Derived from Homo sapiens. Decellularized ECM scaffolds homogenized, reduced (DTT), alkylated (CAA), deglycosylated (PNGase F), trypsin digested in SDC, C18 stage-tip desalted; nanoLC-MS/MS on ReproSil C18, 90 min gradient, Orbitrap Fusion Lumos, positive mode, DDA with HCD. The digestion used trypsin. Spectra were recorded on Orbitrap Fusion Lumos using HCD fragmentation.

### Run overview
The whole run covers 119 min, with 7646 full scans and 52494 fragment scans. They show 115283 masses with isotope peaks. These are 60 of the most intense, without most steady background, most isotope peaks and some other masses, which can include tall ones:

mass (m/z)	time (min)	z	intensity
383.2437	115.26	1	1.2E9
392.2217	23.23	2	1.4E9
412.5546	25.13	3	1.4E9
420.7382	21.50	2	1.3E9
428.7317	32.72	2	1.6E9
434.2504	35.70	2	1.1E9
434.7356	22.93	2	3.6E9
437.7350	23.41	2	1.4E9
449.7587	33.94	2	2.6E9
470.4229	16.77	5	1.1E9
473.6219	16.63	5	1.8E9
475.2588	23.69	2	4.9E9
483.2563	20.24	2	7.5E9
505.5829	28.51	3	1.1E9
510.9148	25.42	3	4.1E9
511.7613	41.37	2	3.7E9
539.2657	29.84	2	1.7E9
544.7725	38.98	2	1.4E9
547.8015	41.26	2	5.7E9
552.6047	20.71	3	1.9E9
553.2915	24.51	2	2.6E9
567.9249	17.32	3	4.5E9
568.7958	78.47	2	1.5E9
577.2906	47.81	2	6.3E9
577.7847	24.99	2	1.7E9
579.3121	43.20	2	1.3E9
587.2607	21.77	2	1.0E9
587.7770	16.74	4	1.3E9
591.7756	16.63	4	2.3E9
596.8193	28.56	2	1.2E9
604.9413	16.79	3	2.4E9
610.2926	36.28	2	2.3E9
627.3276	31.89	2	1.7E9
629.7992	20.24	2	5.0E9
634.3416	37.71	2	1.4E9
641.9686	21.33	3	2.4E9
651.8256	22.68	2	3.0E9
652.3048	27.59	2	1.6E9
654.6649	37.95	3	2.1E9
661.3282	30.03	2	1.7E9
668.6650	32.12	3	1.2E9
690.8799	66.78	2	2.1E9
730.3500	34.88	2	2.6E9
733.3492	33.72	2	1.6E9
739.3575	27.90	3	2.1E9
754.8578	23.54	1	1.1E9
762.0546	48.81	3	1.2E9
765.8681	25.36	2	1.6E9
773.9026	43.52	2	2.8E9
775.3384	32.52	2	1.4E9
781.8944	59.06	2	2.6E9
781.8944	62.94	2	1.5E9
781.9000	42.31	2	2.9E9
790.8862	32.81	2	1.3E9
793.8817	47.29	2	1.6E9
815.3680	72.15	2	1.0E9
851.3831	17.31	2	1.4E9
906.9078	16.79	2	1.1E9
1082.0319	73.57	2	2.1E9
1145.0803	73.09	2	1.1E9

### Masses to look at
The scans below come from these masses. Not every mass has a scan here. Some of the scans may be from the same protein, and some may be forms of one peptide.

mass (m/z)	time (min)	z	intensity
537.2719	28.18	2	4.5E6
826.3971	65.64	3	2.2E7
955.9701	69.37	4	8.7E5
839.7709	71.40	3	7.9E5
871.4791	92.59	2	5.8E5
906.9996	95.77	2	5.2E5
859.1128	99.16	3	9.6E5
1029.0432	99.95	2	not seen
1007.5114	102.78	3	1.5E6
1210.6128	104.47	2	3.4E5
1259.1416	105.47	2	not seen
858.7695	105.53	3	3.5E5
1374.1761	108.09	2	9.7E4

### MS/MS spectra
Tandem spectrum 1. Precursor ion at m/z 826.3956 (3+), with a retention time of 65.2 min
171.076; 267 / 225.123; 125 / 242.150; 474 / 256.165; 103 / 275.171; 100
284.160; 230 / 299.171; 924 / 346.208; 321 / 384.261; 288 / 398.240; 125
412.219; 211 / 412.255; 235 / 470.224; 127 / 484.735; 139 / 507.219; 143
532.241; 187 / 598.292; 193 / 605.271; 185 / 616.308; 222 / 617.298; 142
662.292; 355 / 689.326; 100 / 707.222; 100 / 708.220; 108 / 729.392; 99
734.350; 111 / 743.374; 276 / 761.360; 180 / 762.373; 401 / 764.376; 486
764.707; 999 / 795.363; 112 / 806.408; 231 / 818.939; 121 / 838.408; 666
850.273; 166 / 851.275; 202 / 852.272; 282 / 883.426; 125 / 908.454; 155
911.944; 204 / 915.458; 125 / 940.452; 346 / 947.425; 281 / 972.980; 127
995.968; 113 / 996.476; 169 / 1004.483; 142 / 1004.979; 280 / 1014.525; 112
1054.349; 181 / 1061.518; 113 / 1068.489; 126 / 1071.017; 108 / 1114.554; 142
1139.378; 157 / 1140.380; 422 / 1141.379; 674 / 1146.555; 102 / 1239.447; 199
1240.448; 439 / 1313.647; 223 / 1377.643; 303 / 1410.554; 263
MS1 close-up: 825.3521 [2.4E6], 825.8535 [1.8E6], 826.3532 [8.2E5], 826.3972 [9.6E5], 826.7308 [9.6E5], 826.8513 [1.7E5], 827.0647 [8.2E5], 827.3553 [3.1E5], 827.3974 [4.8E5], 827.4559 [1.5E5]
Peptide: GEP[+15.9949]GLQGFP[+15.9949]GKP[+15.9949]GFLGEVGP[+15.9949]P[+15.9949]GM[+15.9949]R
Assignment confidence: long shot
Protein: Collagen alpha-1(VIII) chain (COL8A1, P27658), if the peptide is right
Fragment assignments:
171.076; 267 = none / 225.123; 125 = none / 242.150; 474 = none / 256.165; 103 = none / 275.171; 100 = none
284.160; 230 = int(P[+15.9949]GL) / 299.171; 924 = int(GLQ) / 346.208; 321 = none / 384.261; 288 = none / 398.240; 125 = none
412.219; 211 = int(P[+15.9949]GLQ) / 412.255; 235 = none / 470.224; 127 = b5 / 484.735; 139 = none / 507.219; 143 = none
532.241; 187 = none / 598.292; 193 = y6-CH4SO / 605.271; 185 = y5 / 616.308; 222 = int(P[+15.9949]GLQGF) / 617.298; 142 = none
662.292; 355 = y6 / 689.326; 100 = y13(2+) / 707.222; 100 = none / 708.220; 108 = none / 729.392; 99 = none
734.350; 111 = none / 743.374; 276 = none / 761.360; 180 = y7 / 762.373; 401 = none / 764.376; 486 = y22(3+)
764.707; 999 = y22(3+) iso1 / 795.363; 112 = none / 806.408; 231 = y16-CH4SO(2+) / 818.939; 121 = none / 838.408; 666 = y16(2+)
850.273; 166 = none / 851.275; 202 = none / 852.272; 282 = none / 883.426; 125 = y9-CH4SO / 908.454; 155 = b18(2+)
911.944; 204 = y17(2+) / 915.458; 125 = none / 940.452; 346 = y18(2+) / 947.425; 281 = y9 / 972.980; 127 = none
995.968; 113 = y19-NH3(2+) / 996.476; 169 = y19-NH3(2+) iso1 / 1004.483; 142 = y19(2+) / 1004.979; 280 = y19(2+) iso1 / 1014.525; 112 = none
1054.349; 181 = none / 1061.518; 113 = none / 1068.489; 126 = none / 1071.017; 108 = none / 1114.554; 142 = none
1139.378; 157 = none / 1140.380; 422 = none / 1141.379; 674 = none / 1146.555; 102 = none / 1239.447; 199 = none
1240.448; 439 = none / 1313.647; 223 = y13-CH4SO / 1377.643; 303 = y13 / 1410.554; 263 = none

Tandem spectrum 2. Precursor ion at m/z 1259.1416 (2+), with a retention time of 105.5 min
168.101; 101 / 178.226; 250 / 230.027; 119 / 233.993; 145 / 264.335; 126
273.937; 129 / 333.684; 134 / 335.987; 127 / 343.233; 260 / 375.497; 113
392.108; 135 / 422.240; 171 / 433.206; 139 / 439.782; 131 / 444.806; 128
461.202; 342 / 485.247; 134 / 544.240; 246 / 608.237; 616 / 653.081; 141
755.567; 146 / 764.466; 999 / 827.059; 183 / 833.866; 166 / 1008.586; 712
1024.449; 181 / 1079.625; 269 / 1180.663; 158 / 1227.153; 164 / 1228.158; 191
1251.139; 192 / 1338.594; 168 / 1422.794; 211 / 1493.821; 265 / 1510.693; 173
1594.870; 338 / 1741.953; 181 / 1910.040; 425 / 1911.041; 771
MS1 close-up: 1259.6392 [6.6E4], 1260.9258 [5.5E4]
Peptide: PAYEM[+15.9949]PAFTAELTAPFPPVGAPVK
Assignment confidence: very likely
Protein: Collagen alpha-1(VIII) chain (COL8A1, P27658)
Fragment assignments:
168.101; 101 = none / 178.226; 250 = none / 230.027; 119 = none / 233.993; 145 = none / 264.335; 126 = none
273.937; 129 = none / 333.684; 134 = none / 335.987; 127 = none / 343.233; 260 = y3 / 375.497; 113 = none
392.108; 135 = none / 422.240; 171 = int(PPVGA) / 433.206; 139 = a4 / 439.782; 131 = none / 444.806; 128 = none
461.202; 342 = b4 / 485.247; 134 = none / 544.240; 246 = b5-CH4SO / 608.237; 616 = b5 / 653.081; 141 = none
755.567; 146 = none / 764.466; 999 = y8 / 827.059; 183 = none / 833.866; 166 = none / 1008.586; 712 = y10
1024.449; 181 = b9 / 1079.625; 269 = y11 / 1180.663; 158 = y12 / 1227.153; 164 = none / 1228.158; 191 = none
1251.139; 192 = none / 1338.594; 168 = none / 1422.794; 211 = y14 / 1493.821; 265 = y15 / 1510.693; 173 = none
1594.870; 338 = y16 / 1741.953; 181 = y17 / 1910.040; 425 = y19 / 1911.041; 771 = y19 iso1

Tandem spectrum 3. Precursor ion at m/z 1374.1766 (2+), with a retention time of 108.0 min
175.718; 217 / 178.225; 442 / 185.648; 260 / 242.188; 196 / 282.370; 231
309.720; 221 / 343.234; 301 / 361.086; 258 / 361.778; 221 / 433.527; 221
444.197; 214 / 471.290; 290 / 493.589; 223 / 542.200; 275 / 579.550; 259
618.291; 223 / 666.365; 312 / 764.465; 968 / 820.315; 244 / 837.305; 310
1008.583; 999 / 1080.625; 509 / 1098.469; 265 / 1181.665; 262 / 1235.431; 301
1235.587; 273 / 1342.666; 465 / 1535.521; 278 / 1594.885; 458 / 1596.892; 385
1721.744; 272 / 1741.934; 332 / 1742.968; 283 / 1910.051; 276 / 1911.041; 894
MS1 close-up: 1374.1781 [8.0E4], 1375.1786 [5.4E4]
Peptide: N[+0.9840]GGPAYEM[+15.9949]PAFTAELTAPFPPVGAPVK picked at isotope +1
Assignment confidence: very likely
Protein: Collagen alpha-1(VIII) chain (COL8A1, P27658)
Fragment assignments:
175.718; 217 = none / 178.225; 442 = none / 185.648; 260 = none / 242.188; 196 = none / 282.370; 231 = none
309.720; 221 = none / 343.234; 301 = y3 / 361.086; 258 = none / 361.778; 221 = none / 433.527; 221 = none
444.197; 214 = none / 471.290; 290 = y5 / 493.589; 223 = none / 542.200; 275 = none / 579.550; 259 = none
618.291; 223 = none / 666.365; 312 = none / 764.465; 968 = y8 / 820.315; 244 = none / 837.305; 310 = b8
1008.583; 999 = y10 / 1080.625; 509 = none / 1098.469; 265 = none / 1181.665; 262 = none / 1235.431; 301 = none
1235.587; 273 = none / 1342.666; 465 = none / 1535.521; 278 = none / 1594.885; 458 = y16 / 1596.892; 385 = none
1721.744; 272 = b17-NH3 / 1741.934; 332 = y17 / 1742.968; 283 = none / 1910.051; 276 = y19 / 1911.041; 894 = y19 iso1

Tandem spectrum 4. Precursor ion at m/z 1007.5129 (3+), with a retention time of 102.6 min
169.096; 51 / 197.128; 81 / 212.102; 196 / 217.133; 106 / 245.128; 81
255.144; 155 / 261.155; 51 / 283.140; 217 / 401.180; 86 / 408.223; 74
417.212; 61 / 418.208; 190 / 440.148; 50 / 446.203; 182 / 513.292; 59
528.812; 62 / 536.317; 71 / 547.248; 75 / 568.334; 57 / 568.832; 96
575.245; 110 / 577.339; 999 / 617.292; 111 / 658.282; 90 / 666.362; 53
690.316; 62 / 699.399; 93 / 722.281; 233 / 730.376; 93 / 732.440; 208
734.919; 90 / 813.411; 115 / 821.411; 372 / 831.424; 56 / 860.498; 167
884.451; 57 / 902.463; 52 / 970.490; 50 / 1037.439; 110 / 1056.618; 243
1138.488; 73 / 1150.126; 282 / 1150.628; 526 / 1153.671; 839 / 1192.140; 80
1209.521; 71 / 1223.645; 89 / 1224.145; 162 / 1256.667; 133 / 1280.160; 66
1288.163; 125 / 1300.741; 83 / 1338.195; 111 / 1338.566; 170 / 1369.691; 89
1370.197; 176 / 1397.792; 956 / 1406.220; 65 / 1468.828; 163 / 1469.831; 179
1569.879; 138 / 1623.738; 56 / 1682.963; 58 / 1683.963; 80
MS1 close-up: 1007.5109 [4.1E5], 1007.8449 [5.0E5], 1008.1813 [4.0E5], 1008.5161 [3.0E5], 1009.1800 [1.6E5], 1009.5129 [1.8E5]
Peptide: GGPAYEM[+15.9949]PAFTAELTAPFPPVGAPVKFNK
Assignment confidence: near certain
Protein: Collagen alpha-1(VIII) chain (COL8A1, P27658)
Fragment assignments:
169.096; 51 = int(PA) / 197.128; 81 = int(PV) / 212.102; 196 = b3 / 217.133; 106 = int(PF-CO) / 245.128; 81 = int(PF)
255.144; 155 = a4 / 261.155; 51 = y2 / 283.140; 217 = b4 / 401.180; 86 = none / 408.223; 74 = y3
417.212; 61 = int(PAFT) / 418.208; 190 = a5 / 440.148; 50 = int(YEM[+15.9949]) / 446.203; 182 = b5 / 513.292; 59 = none
528.812; 62 = y10(2+) / 536.317; 71 = y4 / 547.248; 75 = a6 / 568.334; 57 = none / 568.832; 96 = y11-NH3(2+)
575.245; 110 = b6 / 577.339; 999 = y11(2+) / 617.292; 111 = int(PAFTAE) / 658.282; 90 = b7-CH4SO / 666.362; 53 = none
690.316; 62 = none / 699.399; 93 = y13(2+) / 722.281; 233 = b7 / 730.376; 93 = none / 732.440; 208 = y6
734.919; 90 = y14(2+) / 813.411; 115 = none / 821.411; 372 = none / 831.424; 56 = none / 860.498; 167 = y8
884.451; 57 = none / 902.463; 52 = none / 970.490; 50 = none / 1037.439; 110 = b10 / 1056.618; 243 = y10
1138.488; 73 = b11 / 1150.126; 282 = y22(2+) / 1150.628; 526 = y22(2+) iso1 / 1153.671; 839 = y11 / 1192.140; 80 = none
1209.521; 71 = b12 / 1223.645; 89 = y23(2+) / 1224.145; 162 = y23(2+) iso1 / 1256.667; 133 = none / 1280.160; 66 = none
1288.163; 125 = y24(2+) / 1300.741; 83 = y12 / 1338.195; 111 = none / 1338.566; 170 = b13 / 1369.691; 89 = y25(2+)
1370.197; 176 = y25(2+) iso1 / 1397.792; 956 = y13 / 1406.220; 65 = none / 1468.828; 163 = y14 / 1469.831; 179 = y14 iso1
1569.879; 138 = y15 / 1623.738; 56 = b16 / 1682.963; 58 = y16 / 1683.963; 80 = y16 iso1

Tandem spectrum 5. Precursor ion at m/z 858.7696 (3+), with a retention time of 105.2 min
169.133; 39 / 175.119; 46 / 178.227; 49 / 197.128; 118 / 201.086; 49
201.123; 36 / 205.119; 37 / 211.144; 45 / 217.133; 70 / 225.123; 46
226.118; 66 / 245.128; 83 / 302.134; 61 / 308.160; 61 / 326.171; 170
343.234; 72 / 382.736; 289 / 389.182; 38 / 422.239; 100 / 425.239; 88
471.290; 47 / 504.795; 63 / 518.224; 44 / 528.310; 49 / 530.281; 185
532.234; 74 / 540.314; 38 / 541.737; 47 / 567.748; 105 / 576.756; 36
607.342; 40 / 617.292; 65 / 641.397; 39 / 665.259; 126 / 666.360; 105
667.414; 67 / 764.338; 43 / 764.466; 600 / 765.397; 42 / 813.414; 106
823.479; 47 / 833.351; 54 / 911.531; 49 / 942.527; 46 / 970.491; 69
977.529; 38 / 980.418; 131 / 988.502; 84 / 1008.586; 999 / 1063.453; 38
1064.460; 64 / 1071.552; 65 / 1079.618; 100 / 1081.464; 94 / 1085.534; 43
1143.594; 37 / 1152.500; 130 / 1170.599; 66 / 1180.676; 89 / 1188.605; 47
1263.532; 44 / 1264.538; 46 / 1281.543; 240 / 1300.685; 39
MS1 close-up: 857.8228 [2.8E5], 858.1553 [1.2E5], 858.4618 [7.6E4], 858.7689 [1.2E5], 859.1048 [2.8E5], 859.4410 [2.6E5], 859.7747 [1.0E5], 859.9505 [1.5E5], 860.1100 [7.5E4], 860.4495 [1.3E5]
Relative to scan 2, this peptide measures about 57.02 Da heavier. Shared peaks include that scan's y3, y8, y10, y11 and y12. Moved by the same mass: scan 2's b4 to 518.224 (b5 here), b5 to 665.259 (b6 here), b9 to 1081.464 (b10 here).
Peptide: GPAYEM[+15.9949]PAFTAELTAPFPPVGAPVK
Assignment confidence: near certain
Protein: Collagen alpha-1(VIII) chain (COL8A1, P27658)
Fragment assignments:
169.133; 39 = int(PV-CO) / 175.119; 46 = none / 178.227; 49 = none / 197.128; 118 = int(PV) / 201.086; 49 = int(AE)
201.123; 36 = none / 205.119; 37 = none / 211.144; 45 = none / 217.133; 70 = int(PF-CO) / 225.123; 46 = none
226.118; 66 = b3 / 245.128; 83 = int(PF) / 302.134; 61 = int(TAE) / 308.160; 61 = none / 326.171; 170 = none
343.234; 72 = y3 / 382.736; 289 = y8(2+) / 389.182; 38 = b4 / 422.239; 100 = int(PPVGA) / 425.239; 88 = none
471.290; 47 = y5 / 504.795; 63 = y10(2+) / 518.224; 44 = b5 / 528.310; 49 = none / 530.281; 185 = none
532.234; 74 = none / 540.314; 38 = y11(2+) / 541.737; 47 = none / 567.748; 105 = none / 576.756; 36 = none
607.342; 40 = none / 617.292; 65 = int(PAFTAE) / 641.397; 39 = none / 665.259; 126 = b6 / 666.360; 105 = none
667.414; 67 = y7 / 764.338; 43 = none / 764.466; 600 = y8 / 765.397; 42 = none / 813.414; 106 = none
823.479; 47 = none / 833.351; 54 = b8 / 911.531; 49 = y9 / 942.527; 46 = none / 970.491; 69 = none
977.529; 38 = none / 980.418; 131 = b9 / 988.502; 84 = none / 1008.586; 999 = y10 / 1063.453; 38 = b10-H2O
1064.460; 64 = none / 1071.552; 65 = none / 1079.618; 100 = y11 / 1081.464; 94 = b10 / 1085.534; 43 = none
1143.594; 37 = none / 1152.500; 130 = b11 / 1170.599; 66 = none / 1180.676; 89 = y12 / 1188.605; 47 = none
1263.532; 44 = b12-H2O / 1264.538; 46 = b12-H2O iso1 / 1281.543; 240 = b12 / 1300.685; 39 = none

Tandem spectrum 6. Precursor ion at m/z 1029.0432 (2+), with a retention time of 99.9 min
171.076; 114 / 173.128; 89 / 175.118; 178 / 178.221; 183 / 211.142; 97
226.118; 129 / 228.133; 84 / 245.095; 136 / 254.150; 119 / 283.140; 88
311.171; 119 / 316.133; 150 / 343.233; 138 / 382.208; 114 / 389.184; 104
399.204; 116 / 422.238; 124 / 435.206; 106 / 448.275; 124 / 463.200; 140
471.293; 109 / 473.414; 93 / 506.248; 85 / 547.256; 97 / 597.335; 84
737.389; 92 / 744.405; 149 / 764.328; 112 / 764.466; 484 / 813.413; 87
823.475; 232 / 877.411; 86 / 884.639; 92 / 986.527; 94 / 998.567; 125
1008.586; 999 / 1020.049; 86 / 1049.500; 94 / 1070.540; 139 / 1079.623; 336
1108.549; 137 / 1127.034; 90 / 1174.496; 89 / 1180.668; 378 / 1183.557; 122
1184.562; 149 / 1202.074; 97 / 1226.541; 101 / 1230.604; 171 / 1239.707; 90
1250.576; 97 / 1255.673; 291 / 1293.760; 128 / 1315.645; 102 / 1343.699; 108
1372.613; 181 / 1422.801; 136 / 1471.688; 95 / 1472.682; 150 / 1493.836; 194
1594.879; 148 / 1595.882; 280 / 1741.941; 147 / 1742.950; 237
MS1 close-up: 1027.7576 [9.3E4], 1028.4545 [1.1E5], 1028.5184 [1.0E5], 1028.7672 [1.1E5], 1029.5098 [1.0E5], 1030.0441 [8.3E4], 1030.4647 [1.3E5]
Compared with scan 2, this peptide measures about 460.20 Da lighter. Shared peaks include that scan's y8, y10, y11, y12, y14, y15, y16 and y17.
Peptide: M[+15.9949]PAFTAELTAPFPPVGAPVK
Assignment confidence: toss-up
Next best: MP[+15.9949]AFTAELTAPFPPVGAPVK - toss-up
Protein: Collagen alpha-1(VIII) chain (COL8A1, P27658)
Fragment assignments (top candidate):
171.076; 114 = none / 173.128; 89 = none / 175.118; 178 = none / 178.221; 183 = none / 211.142; 97 = none
226.118; 129 = int(GAP) / 228.133; 84 = int(VGA) / 245.095; 136 = b2 / 254.150; 119 = int(PVG) / 283.140; 88 = none
311.171; 119 = none / 316.133; 150 = b3 / 343.233; 138 = y3 / 382.208; 114 = none / 389.184; 104 = none
399.204; 116 = b4-CH4SO / 422.238; 124 = int(PPVGA) / 435.206; 106 = a4 / 448.275; 124 = none / 463.200; 140 = b4
471.293; 109 = y5 / 473.414; 93 = none / 506.248; 85 = none / 547.256; 97 = none / 597.335; 84 = none
737.389; 92 = none / 744.405; 149 = none / 764.328; 112 = b7 / 764.466; 484 = y8 / 813.413; 87 = b8-CH4SO
823.475; 232 = none / 877.411; 86 = b8 / 884.639; 92 = none / 986.527; 94 = none / 998.567; 125 = none
1008.586; 999 = y10 / 1020.049; 86 = none / 1049.500; 94 = b10 / 1070.540; 139 = none / 1079.623; 336 = y11
1108.549; 137 = none / 1127.034; 90 = none / 1174.496; 89 = none / 1180.668; 378 = y12 / 1183.557; 122 = none
1184.562; 149 = none / 1202.074; 97 = none / 1226.541; 101 = none / 1230.604; 171 = none / 1239.707; 90 = none
1250.576; 97 = none / 1255.673; 291 = none / 1293.760; 128 = y13 / 1315.645; 102 = none / 1343.699; 108 = none
1372.613; 181 = none / 1422.801; 136 = y14 / 1471.688; 95 = none / 1472.682; 150 = none / 1493.836; 194 = y15
1594.879; 148 = y16 / 1595.882; 280 = y16 iso1 / 1741.941; 147 = y17 / 1742.950; 237 = y17 iso1

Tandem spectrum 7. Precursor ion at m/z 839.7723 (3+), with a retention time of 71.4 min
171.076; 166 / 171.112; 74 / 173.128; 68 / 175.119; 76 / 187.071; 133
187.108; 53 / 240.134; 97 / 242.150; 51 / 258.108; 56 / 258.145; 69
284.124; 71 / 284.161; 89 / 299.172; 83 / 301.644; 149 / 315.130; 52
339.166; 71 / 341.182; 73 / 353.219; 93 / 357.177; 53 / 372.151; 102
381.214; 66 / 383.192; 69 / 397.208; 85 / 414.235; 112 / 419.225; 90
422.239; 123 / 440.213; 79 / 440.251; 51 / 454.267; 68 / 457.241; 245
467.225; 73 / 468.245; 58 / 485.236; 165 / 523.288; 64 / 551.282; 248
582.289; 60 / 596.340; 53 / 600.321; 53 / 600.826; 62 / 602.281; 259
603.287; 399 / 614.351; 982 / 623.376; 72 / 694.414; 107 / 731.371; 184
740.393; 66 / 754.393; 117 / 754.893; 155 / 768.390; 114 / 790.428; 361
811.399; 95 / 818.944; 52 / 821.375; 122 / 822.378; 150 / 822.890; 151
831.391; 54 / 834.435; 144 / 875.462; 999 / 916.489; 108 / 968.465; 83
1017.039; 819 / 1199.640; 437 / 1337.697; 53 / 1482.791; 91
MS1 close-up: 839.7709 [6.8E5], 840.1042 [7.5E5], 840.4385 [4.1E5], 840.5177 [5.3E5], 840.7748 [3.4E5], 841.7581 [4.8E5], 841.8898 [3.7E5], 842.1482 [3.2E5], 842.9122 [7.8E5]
Peptide: GEQGLP[+15.9949]GLP[+15.9949]GPP[+15.9949]GLP[+15.9949]GIGKP[+15.9949]GFP[+15.9949]GPK
Assignment confidence: long shot
Next best: GEQGLP[+15.9949]GLP[+15.9949]GPP[+15.9949]GLP[+15.9949]GIGKP[+15.9949]GFPGP[+15.9949]K - long shot
Protein: Collagen alpha-1(VIII) chain (COL8A1, P27658), if the peptide is right
Fragment assignments (top candidate):
171.076; 166 = int(P[+15.9949]G) / 171.112; 74 = int(GL) / 173.128; 68 = none / 175.119; 76 = none / 187.071; 133 = b2
187.108; 53 = none / 240.134; 97 = none / 242.150; 51 = int(KP[+15.9949]) / 258.108; 56 = int(EQ) / 258.145; 69 = none
284.124; 71 = none / 284.161; 89 = y3-NH3 / 299.172; 83 = int(QGL) / 301.644; 149 = none / 315.130; 52 = b3
339.166; 71 = none / 341.182; 73 = int(GLP[+15.9949]G) / 353.219; 93 = none / 357.177; 53 = none / 372.151; 102 = b4
381.214; 66 = int(LP[+15.9949]GP) / 383.192; 69 = none / 397.208; 85 = y4-NH3 / 414.235; 112 = y4 / 419.225; 90 = none
422.239; 123 = none / 440.213; 79 = none / 440.251; 51 = none / 454.267; 68 = none / 457.241; 245 = a5
467.225; 73 = b5-H2O / 468.245; 58 = none / 485.236; 165 = b5 / 523.288; 64 = none / 551.282; 248 = int(P[+15.9949]GLP[+15.9949]GP)
582.289; 60 = none / 596.340; 53 = none / 600.321; 53 = y12(2+) / 600.826; 62 = y12(2+) iso1 / 602.281; 259 = none
603.287; 399 = none / 614.351; 982 = none / 623.376; 72 = none / 694.414; 107 = none / 731.371; 184 = y7
740.393; 66 = a8 / 754.393; 117 = none / 754.893; 155 = none / 768.390; 114 = b8 / 790.428; 361 = y16(2+)
811.399; 95 = none / 818.944; 52 = y17(2+) / 821.375; 122 = none / 822.378; 150 = none / 822.890; 151 = none
831.391; 54 = none / 834.435; 144 = none / 875.462; 999 = y18(2+) / 916.489; 108 = y9 / 968.465; 83 = none
1017.039; 819 = y21(2+) / 1199.640; 437 = y12 / 1337.697; 53 = none / 1482.791; 91 = y15

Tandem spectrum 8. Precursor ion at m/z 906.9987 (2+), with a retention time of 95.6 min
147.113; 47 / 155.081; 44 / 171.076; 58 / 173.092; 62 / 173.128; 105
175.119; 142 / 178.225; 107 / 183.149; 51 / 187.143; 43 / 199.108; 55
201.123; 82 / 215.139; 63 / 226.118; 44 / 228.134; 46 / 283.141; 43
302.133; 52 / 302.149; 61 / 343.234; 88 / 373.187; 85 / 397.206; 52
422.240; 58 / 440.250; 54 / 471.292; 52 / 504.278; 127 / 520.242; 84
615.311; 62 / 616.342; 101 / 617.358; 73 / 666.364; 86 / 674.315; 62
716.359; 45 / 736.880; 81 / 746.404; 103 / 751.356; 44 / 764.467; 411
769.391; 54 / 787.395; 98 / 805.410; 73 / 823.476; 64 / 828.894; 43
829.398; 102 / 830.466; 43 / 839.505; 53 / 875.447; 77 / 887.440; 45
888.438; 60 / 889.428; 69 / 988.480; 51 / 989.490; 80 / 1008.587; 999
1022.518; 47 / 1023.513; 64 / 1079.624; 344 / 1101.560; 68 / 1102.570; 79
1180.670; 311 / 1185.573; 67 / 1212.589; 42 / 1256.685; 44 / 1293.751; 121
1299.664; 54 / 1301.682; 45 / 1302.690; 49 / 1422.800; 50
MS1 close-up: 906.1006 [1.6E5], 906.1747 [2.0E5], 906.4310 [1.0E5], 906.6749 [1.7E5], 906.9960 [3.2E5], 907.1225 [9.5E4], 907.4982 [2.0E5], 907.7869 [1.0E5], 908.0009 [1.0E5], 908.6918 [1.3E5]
Compared with scan 2, this peptide measures about 704.29 Da lighter. The peaks in common include scan 2's y3, y8, y10, y11, y12 and y14.
Peptide: AFTAELTAPFPPVGAPVK
Assignment confidence: near certain
Protein: Collagen alpha-1(VIII) chain (COL8A1, P27658)
Fragment assignments:
147.113; 47 = y1 / 155.081; 44 = int(TA-H2O) / 171.076; 58 = none / 173.092; 62 = int(TA) / 173.128; 105 = none
175.119; 142 = none / 178.225; 107 = none / 183.149; 51 = none / 187.143; 43 = int(LT-CO) / 199.108; 55 = none
201.123; 82 = none / 215.139; 63 = int(LT) / 226.118; 44 = int(GAP) / 228.134; 46 = int(VGA) / 283.141; 43 = none
302.133; 52 = int(TAE) / 302.149; 61 = b3-H2O / 343.234; 88 = y3 / 373.187; 85 = b4-H2O / 397.206; 52 = none
422.240; 58 = int(PPVGA) / 440.250; 54 = none / 471.292; 52 = y5 / 504.278; 127 = none / 520.242; 84 = b5
615.311; 62 = b6-H2O / 616.342; 101 = none / 617.358; 73 = none / 666.364; 86 = none / 674.315; 62 = none
716.359; 45 = b7-H2O / 736.880; 81 = none / 746.404; 103 = none / 751.356; 44 = none / 764.467; 411 = y8
769.391; 54 = none / 787.395; 98 = b8-H2O / 805.410; 73 = b8 / 823.476; 64 = none / 828.894; 43 = none
829.398; 102 = none / 830.466; 43 = none / 839.505; 53 = none / 875.447; 77 = none / 887.440; 45 = none
888.438; 60 = none / 889.428; 69 = none / 988.480; 51 = none / 989.490; 80 = none / 1008.587; 999 = y10
1022.518; 47 = none / 1023.513; 64 = none / 1079.624; 344 = y11 / 1101.560; 68 = none / 1102.570; 79 = none
1180.670; 311 = y12 / 1185.573; 67 = none / 1212.589; 42 = none / 1256.685; 44 = none / 1293.751; 121 = y13
1299.664; 54 = none / 1301.682; 45 = none / 1302.690; 49 = none / 1422.800; 50 = y14

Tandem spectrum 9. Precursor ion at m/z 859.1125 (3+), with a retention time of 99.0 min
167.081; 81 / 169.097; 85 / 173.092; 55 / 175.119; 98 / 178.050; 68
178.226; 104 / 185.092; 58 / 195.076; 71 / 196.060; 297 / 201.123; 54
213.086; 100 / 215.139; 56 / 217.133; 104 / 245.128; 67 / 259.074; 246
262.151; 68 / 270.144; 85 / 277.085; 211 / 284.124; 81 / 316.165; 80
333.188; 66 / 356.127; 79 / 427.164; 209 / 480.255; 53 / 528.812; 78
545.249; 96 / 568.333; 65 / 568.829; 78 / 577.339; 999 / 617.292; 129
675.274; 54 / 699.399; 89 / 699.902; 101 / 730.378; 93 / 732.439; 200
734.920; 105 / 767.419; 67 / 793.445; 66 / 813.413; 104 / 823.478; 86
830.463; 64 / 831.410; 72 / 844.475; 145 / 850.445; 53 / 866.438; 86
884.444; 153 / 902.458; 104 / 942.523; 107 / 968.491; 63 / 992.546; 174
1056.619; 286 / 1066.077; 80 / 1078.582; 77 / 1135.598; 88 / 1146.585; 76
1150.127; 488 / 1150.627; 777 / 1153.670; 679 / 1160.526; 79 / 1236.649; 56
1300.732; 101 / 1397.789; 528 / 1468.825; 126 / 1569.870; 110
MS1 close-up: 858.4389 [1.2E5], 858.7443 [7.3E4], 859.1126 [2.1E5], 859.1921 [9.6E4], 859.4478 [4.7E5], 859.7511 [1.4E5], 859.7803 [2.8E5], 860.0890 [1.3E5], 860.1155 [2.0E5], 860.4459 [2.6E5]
Relative to scan 4, the neutral mass is about 445.20 Da lighter. Shared peaks include that scan's y11(2+), y12, y13, y13(2+), y14, y14(2+), y15 and y22(2+). Moved by the same mass: scan 4's b7 to 277.085 (b2 here).
Peptide: EM[+15.9949]PAFTAELTAPFPPVGAPVKFNK
Assignment confidence: very likely
Protein: Collagen alpha-1(VIII) chain (COL8A1, P27658)
Fragment assignments:
167.081; 81 = none / 169.097; 85 = int(PA) / 173.092; 55 = int(TA) / 175.119; 98 = none / 178.050; 68 = none
178.226; 104 = none / 185.092; 58 = none / 195.076; 71 = none / 196.060; 297 = none / 201.123; 54 = none
213.086; 100 = b2-CH4SO / 215.139; 56 = int(LT) / 217.133; 104 = int(PF-CO) / 245.128; 67 = int(PF) / 259.074; 246 = b2-H2O
262.151; 68 = none / 270.144; 85 = int(TAP) / 277.085; 211 = b2 / 284.124; 81 = none / 316.165; 80 = int(PAF)
333.188; 66 = none / 356.127; 79 = b3-H2O / 427.164; 209 = b4-H2O / 480.255; 53 = none / 528.812; 78 = y10(2+)
545.249; 96 = none / 568.333; 65 = none / 568.829; 78 = y11-NH3(2+) / 577.339; 999 = y11(2+) / 617.292; 129 = int(PAFTAE)
675.274; 54 = b6-H2O / 699.399; 89 = y13(2+) / 699.902; 101 = y13(2+) iso1 / 730.378; 93 = none / 732.439; 200 = y6
734.920; 105 = y14(2+) / 767.419; 67 = none / 793.445; 66 = none / 813.413; 104 = none / 823.478; 86 = none
830.463; 64 = none / 831.410; 72 = none / 844.475; 145 = none / 850.445; 53 = none / 866.438; 86 = none
884.444; 153 = none / 902.458; 104 = none / 942.523; 107 = none / 968.491; 63 = none / 992.546; 174 = y19(2+)
1056.619; 286 = y10 / 1066.077; 80 = y20(2+) / 1078.582; 77 = none / 1135.598; 88 = none / 1146.585; 76 = none
1150.127; 488 = y22(2+) / 1150.627; 777 = y22(2+) iso1 / 1153.670; 679 = y11 / 1160.526; 79 = b11-H2O / 1236.649; 56 = none
1300.732; 101 = y12 / 1397.789; 528 = y13 / 1468.825; 126 = y14 / 1569.870; 110 = y15

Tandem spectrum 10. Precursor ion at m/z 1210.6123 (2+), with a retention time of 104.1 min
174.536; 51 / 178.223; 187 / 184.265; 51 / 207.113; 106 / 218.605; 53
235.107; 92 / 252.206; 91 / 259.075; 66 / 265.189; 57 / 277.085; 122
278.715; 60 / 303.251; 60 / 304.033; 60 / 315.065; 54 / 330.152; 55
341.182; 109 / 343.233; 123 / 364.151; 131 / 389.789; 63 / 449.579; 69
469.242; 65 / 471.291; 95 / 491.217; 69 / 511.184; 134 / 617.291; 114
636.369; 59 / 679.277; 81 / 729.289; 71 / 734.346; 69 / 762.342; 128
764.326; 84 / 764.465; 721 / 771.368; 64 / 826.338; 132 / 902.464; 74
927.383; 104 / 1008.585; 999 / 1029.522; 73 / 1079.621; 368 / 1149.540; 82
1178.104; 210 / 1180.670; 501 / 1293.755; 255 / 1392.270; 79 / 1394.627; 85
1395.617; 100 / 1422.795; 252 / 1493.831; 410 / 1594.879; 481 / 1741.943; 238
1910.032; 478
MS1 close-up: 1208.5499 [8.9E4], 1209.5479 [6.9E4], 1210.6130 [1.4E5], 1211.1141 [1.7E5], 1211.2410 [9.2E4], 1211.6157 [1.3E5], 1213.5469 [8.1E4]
Against scan 2, this peptide measures about 97.06 Da lighter. Shared peaks include scan 2's y10, y11, y12, y14, y15, y16, y17 and y19. Shifted by that mass: that scan's b4 to 364.151 (b3 here), b5 to 511.184 (b4 here), b9 to 927.383 (b8 here).
Peptide: AYEM[+15.9949]PAFTAELTAPFPPVGAPVK
Assignment confidence: near certain
Protein: Collagen alpha-1(VIII) chain (COL8A1, P27658)
Fragment assignments:
174.536; 51 = none / 178.223; 187 = none / 184.265; 51 = none / 207.113; 106 = a2 / 218.605; 53 = none
235.107; 92 = b2 / 252.206; 91 = none / 259.075; 66 = int(EM[+15.9949]-H2O) / 265.189; 57 = none / 277.085; 122 = int(EM[+15.9949])
278.715; 60 = none / 303.251; 60 = none / 304.033; 60 = none / 315.065; 54 = none / 330.152; 55 = none
341.182; 109 = none / 343.233; 123 = y3 / 364.151; 131 = b3 / 389.789; 63 = none / 449.579; 69 = none
469.242; 65 = none / 471.291; 95 = y5 / 491.217; 69 = none / 511.184; 134 = b4 / 617.291; 114 = int(PAFTAE)
636.369; 59 = none / 679.277; 81 = b6 / 729.289; 71 = none / 734.346; 69 = none / 762.342; 128 = b7-CH4SO
764.326; 84 = none / 764.465; 721 = y8 / 771.368; 64 = none / 826.338; 132 = b7 / 902.464; 74 = none
927.383; 104 = b8 / 1008.585; 999 = y10 / 1029.522; 73 = none / 1079.621; 368 = y11 / 1149.540; 82 = none
1178.104; 210 = none / 1180.670; 501 = y12 / 1293.755; 255 = y13 / 1392.270; 79 = none / 1394.627; 85 = b13-H2O
1395.617; 100 = none / 1422.795; 252 = y14 / 1493.831; 410 = y15 / 1594.879; 481 = y16 / 1741.943; 238 = y17
1910.032; 478 = y19

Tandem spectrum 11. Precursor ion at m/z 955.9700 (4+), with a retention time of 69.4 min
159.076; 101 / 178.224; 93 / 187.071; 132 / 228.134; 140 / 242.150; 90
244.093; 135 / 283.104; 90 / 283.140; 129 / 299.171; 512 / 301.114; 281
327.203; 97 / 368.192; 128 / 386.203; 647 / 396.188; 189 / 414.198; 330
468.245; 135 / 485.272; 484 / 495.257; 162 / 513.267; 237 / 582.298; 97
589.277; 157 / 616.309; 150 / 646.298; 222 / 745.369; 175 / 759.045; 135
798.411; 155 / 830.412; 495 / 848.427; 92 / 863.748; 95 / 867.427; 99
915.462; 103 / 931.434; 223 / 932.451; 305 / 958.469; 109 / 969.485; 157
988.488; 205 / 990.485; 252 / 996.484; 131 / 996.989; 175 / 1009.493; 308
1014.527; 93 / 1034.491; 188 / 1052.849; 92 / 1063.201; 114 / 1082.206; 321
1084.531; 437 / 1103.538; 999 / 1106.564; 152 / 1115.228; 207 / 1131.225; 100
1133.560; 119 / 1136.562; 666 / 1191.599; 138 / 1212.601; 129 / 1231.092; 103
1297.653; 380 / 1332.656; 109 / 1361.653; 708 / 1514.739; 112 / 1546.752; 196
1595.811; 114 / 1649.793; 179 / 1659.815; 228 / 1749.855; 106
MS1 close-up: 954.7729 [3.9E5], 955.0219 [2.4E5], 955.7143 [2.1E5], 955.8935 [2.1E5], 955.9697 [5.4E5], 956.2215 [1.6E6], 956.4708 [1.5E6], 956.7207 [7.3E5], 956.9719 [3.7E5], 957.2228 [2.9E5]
Peptide: GEGGIVGP[+15.9949]QGPP[+15.9949]GPKGEP[+15.9949]GLQGFP[+15.9949]GKP[+15.9949]GFLGEVGPP[+15.9949]GM[+15.9949]R
Assignment confidence: long shot
Next best: GEGGIVGPQGP[+15.9949]P[+15.9949]GPKGEP[+15.9949]GLQGFP[+15.9949]GKP[+15.9949]GFLGEVGPP[+15.9949]GM[+15.9949]R - long shot; GEGGIVGPQGPP[+15.9949]GP[+15.9949]KGEP[+15.9949]GLQGFP[+15.9949]GKP[+15.9949]GFLGEVGPP[+15.9949]GM[+15.9949]R - long shot; GEGGIVGP[+15.9949]QGPP[+15.9949]GPKGEP[+15.9949]GLQGFP[+15.9949]GKP[+15.9949]GFLGEVGP[+15.9949]P[+15.9949]GMR - long shot
Protein: Collagen alpha-1(VIII) chain (COL8A1, P27658), if the peptide is right
Fragment assignments (top candidate):
159.076; 101 = a2 / 178.224; 93 = none / 187.071; 132 = b2 / 228.134; 140 = int(GGI) / 242.150; 90 = int(LQ)
244.093; 135 = b3 / 283.104; 90 = b4-H2O / 283.140; 129 = int(QGP) / 299.171; 512 = int(GLQ) / 301.114; 281 = b4
327.203; 97 = int(GGIV) / 368.192; 128 = none / 386.203; 647 = a5 / 396.188; 189 = b5-H2O / 414.198; 330 = b5
468.245; 135 = none / 485.272; 484 = a6 / 495.257; 162 = b6-H2O / 513.267; 237 = b6 / 582.298; 97 = y6-CH4SO
589.277; 157 = y5 / 616.309; 150 = int(P[+15.9949]GLQGF) / 646.298; 222 = y6 / 745.369; 175 = y7 / 759.045; 135 = y22(3+)
798.411; 155 = none / 830.412; 495 = none / 848.427; 92 = none / 863.748; 95 = none / 867.427; 99 = y9-CH4SO
915.462; 103 = b20(2+) / 931.434; 223 = y9 / 932.451; 305 = y18(2+) / 958.469; 109 = none / 969.485; 157 = none
988.488; 205 = none / 990.485; 252 = none / 996.484; 131 = y19(2+) / 996.989; 175 = y19(2+) iso1 / 1009.493; 308 = none
1014.527; 93 = none / 1034.491; 188 = none / 1052.849; 92 = none / 1063.201; 114 = none / 1082.206; 321 = none
1084.531; 437 = y32(3+) / 1103.538; 999 = y33(3+) / 1106.564; 152 = none / 1115.228; 207 = none / 1131.225; 100 = none
1133.560; 119 = none / 1136.562; 666 = y34(3+) / 1191.599; 138 = none / 1212.601; 129 = none / 1231.092; 103 = y24(2+)
1297.653; 380 = y13-CH4SO / 1332.656; 109 = none / 1361.653; 708 = y13 / 1514.739; 112 = none / 1546.752; 196 = b17
1595.811; 114 = y16-CH4SO / 1649.793; 179 = none / 1659.815; 228 = none / 1749.855; 106 = none

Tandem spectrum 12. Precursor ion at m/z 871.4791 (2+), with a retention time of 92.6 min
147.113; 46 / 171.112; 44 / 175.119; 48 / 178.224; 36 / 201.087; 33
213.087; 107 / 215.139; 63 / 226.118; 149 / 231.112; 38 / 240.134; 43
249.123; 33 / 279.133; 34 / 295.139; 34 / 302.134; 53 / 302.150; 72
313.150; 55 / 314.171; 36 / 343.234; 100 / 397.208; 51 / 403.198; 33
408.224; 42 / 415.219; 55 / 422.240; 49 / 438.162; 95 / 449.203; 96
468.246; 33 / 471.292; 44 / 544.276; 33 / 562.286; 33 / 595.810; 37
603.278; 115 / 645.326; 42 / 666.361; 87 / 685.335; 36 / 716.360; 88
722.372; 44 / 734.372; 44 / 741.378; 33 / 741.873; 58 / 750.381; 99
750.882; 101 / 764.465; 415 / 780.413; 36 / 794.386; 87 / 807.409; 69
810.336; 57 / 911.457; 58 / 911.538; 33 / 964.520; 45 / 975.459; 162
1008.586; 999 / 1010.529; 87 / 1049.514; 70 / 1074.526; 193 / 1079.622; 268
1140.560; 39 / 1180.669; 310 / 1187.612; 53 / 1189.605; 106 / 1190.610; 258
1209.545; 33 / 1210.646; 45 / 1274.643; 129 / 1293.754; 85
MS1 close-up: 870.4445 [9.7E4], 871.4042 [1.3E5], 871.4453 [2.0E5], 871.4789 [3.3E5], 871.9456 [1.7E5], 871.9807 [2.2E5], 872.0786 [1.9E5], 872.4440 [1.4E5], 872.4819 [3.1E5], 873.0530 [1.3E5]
Relative to scan 8, this peptide measures about 71.04 Da lighter. Shared peaks include scan 8's y1, y3, y5, y8, y10, y11, y12 and y13. Shifted by that mass: that scan's b5 to 449.203 (b4 here), b8 to 734.372 (b7 here).
Peptide: FTAELTAPFPPVGAPVK
Assignment confidence: near certain
Protein: Collagen alpha-1(VIII) chain (COL8A1, P27658)
Fragment assignments:
147.113; 46 = y1 / 171.112; 44 = none / 175.119; 48 = none / 178.224; 36 = none / 201.087; 33 = int(AE)
213.087; 107 = none / 215.139; 63 = int(LT) / 226.118; 149 = int(GAP) / 231.112; 38 = b2-H2O / 240.134; 43 = none
249.123; 33 = b2 / 279.133; 34 = none / 295.139; 34 = none / 302.134; 53 = int(TAE) / 302.150; 72 = b3-H2O
313.150; 55 = none / 314.171; 36 = int(AEL) / 343.234; 100 = y3 / 397.208; 51 = none / 403.198; 33 = none
408.224; 42 = none / 415.219; 55 = int(TAEL) / 422.240; 49 = int(PPVGA) / 438.162; 95 = none / 449.203; 96 = b4
468.246; 33 = none / 471.292; 44 = y5 / 544.276; 33 = b5-H2O / 562.286; 33 = b5 / 595.810; 37 = none
603.278; 115 = none / 645.326; 42 = b6-H2O / 666.361; 87 = none / 685.335; 36 = none / 716.360; 88 = b7-H2O
722.372; 44 = none / 734.372; 44 = b7 / 741.378; 33 = none / 741.873; 58 = none / 750.381; 99 = none
750.882; 101 = none / 764.465; 415 = y8 / 780.413; 36 = none / 794.386; 87 = none / 807.409; 69 = none
810.336; 57 = none / 911.457; 58 = none / 911.538; 33 = y9 / 964.520; 45 = none / 975.459; 162 = none
1008.586; 999 = y10 / 1010.529; 87 = none / 1049.514; 70 = none / 1074.526; 193 = none / 1079.622; 268 = y11
1140.560; 39 = none / 1180.669; 310 = y12 / 1187.612; 53 = none / 1189.605; 106 = none / 1190.610; 258 = none
1209.545; 33 = none / 1210.646; 45 = none / 1274.643; 129 = none / 1293.754; 85 = y13

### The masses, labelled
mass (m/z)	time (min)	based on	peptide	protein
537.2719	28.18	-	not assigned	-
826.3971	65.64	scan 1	GEP[+15.9949]GLQGFP[+15.9949]GKP[+15.9949]GFLGEVGP[+15.9949]P[+15.9949]GM[+15.9949]R (only a guess)	COL8A1, if the peptide is right
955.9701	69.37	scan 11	GEGGIVGP[+15.9949]QGPP[+15.9949]GPKGEP[+15.9949]GLQGFP[+15.9949]GKP[+15.9949]GFLGEVGPP[+15.9949]GM[+15.9949]R (only a guess)	COL8A1, if the peptide is right
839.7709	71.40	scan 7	GEQGLP[+15.9949]GLP[+15.9949]GPP[+15.9949]GLP[+15.9949]GIGKP[+15.9949]GFP[+15.9949]GPK (only a guess)	COL8A1, if the peptide is right
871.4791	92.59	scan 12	FTAELTAPFPPVGAPVK	COL8A1
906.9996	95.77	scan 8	AFTAELTAPFPPVGAPVK	COL8A1
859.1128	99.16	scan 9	EM[+15.9949]PAFTAELTAPFPPVGAPVKFNK	COL8A1
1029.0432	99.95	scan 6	M[+15.9949]PAFTAELTAPFPPVGAPVK (site uncertain)	COL8A1
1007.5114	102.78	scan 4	GGPAYEM[+15.9949]PAFTAELTAPFPPVGAPVKFNK	COL8A1
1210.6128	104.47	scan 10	AYEM[+15.9949]PAFTAELTAPFPPVGAPVK	COL8A1
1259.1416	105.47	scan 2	PAYEM[+15.9949]PAFTAELTAPFPPVGAPVK	COL8A1
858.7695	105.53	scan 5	GPAYEM[+15.9949]PAFTAELTAPFPPVGAPVK	COL8A1
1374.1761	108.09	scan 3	N[+0.9840]GGPAYEM[+15.9949]PAFTAELTAPFPPVGAPVK picked at isotope +1	COL8A1

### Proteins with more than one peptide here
- Scans 2, 3, 4, 5, 6, 8, 9, 10 and 12: 9 peptides of Collagen alpha-1(VIII) chain (COL8A1, P27658). These scans cover residues 608-637 of its 744 residues. Scans 1, 7 and 11 may belong here too.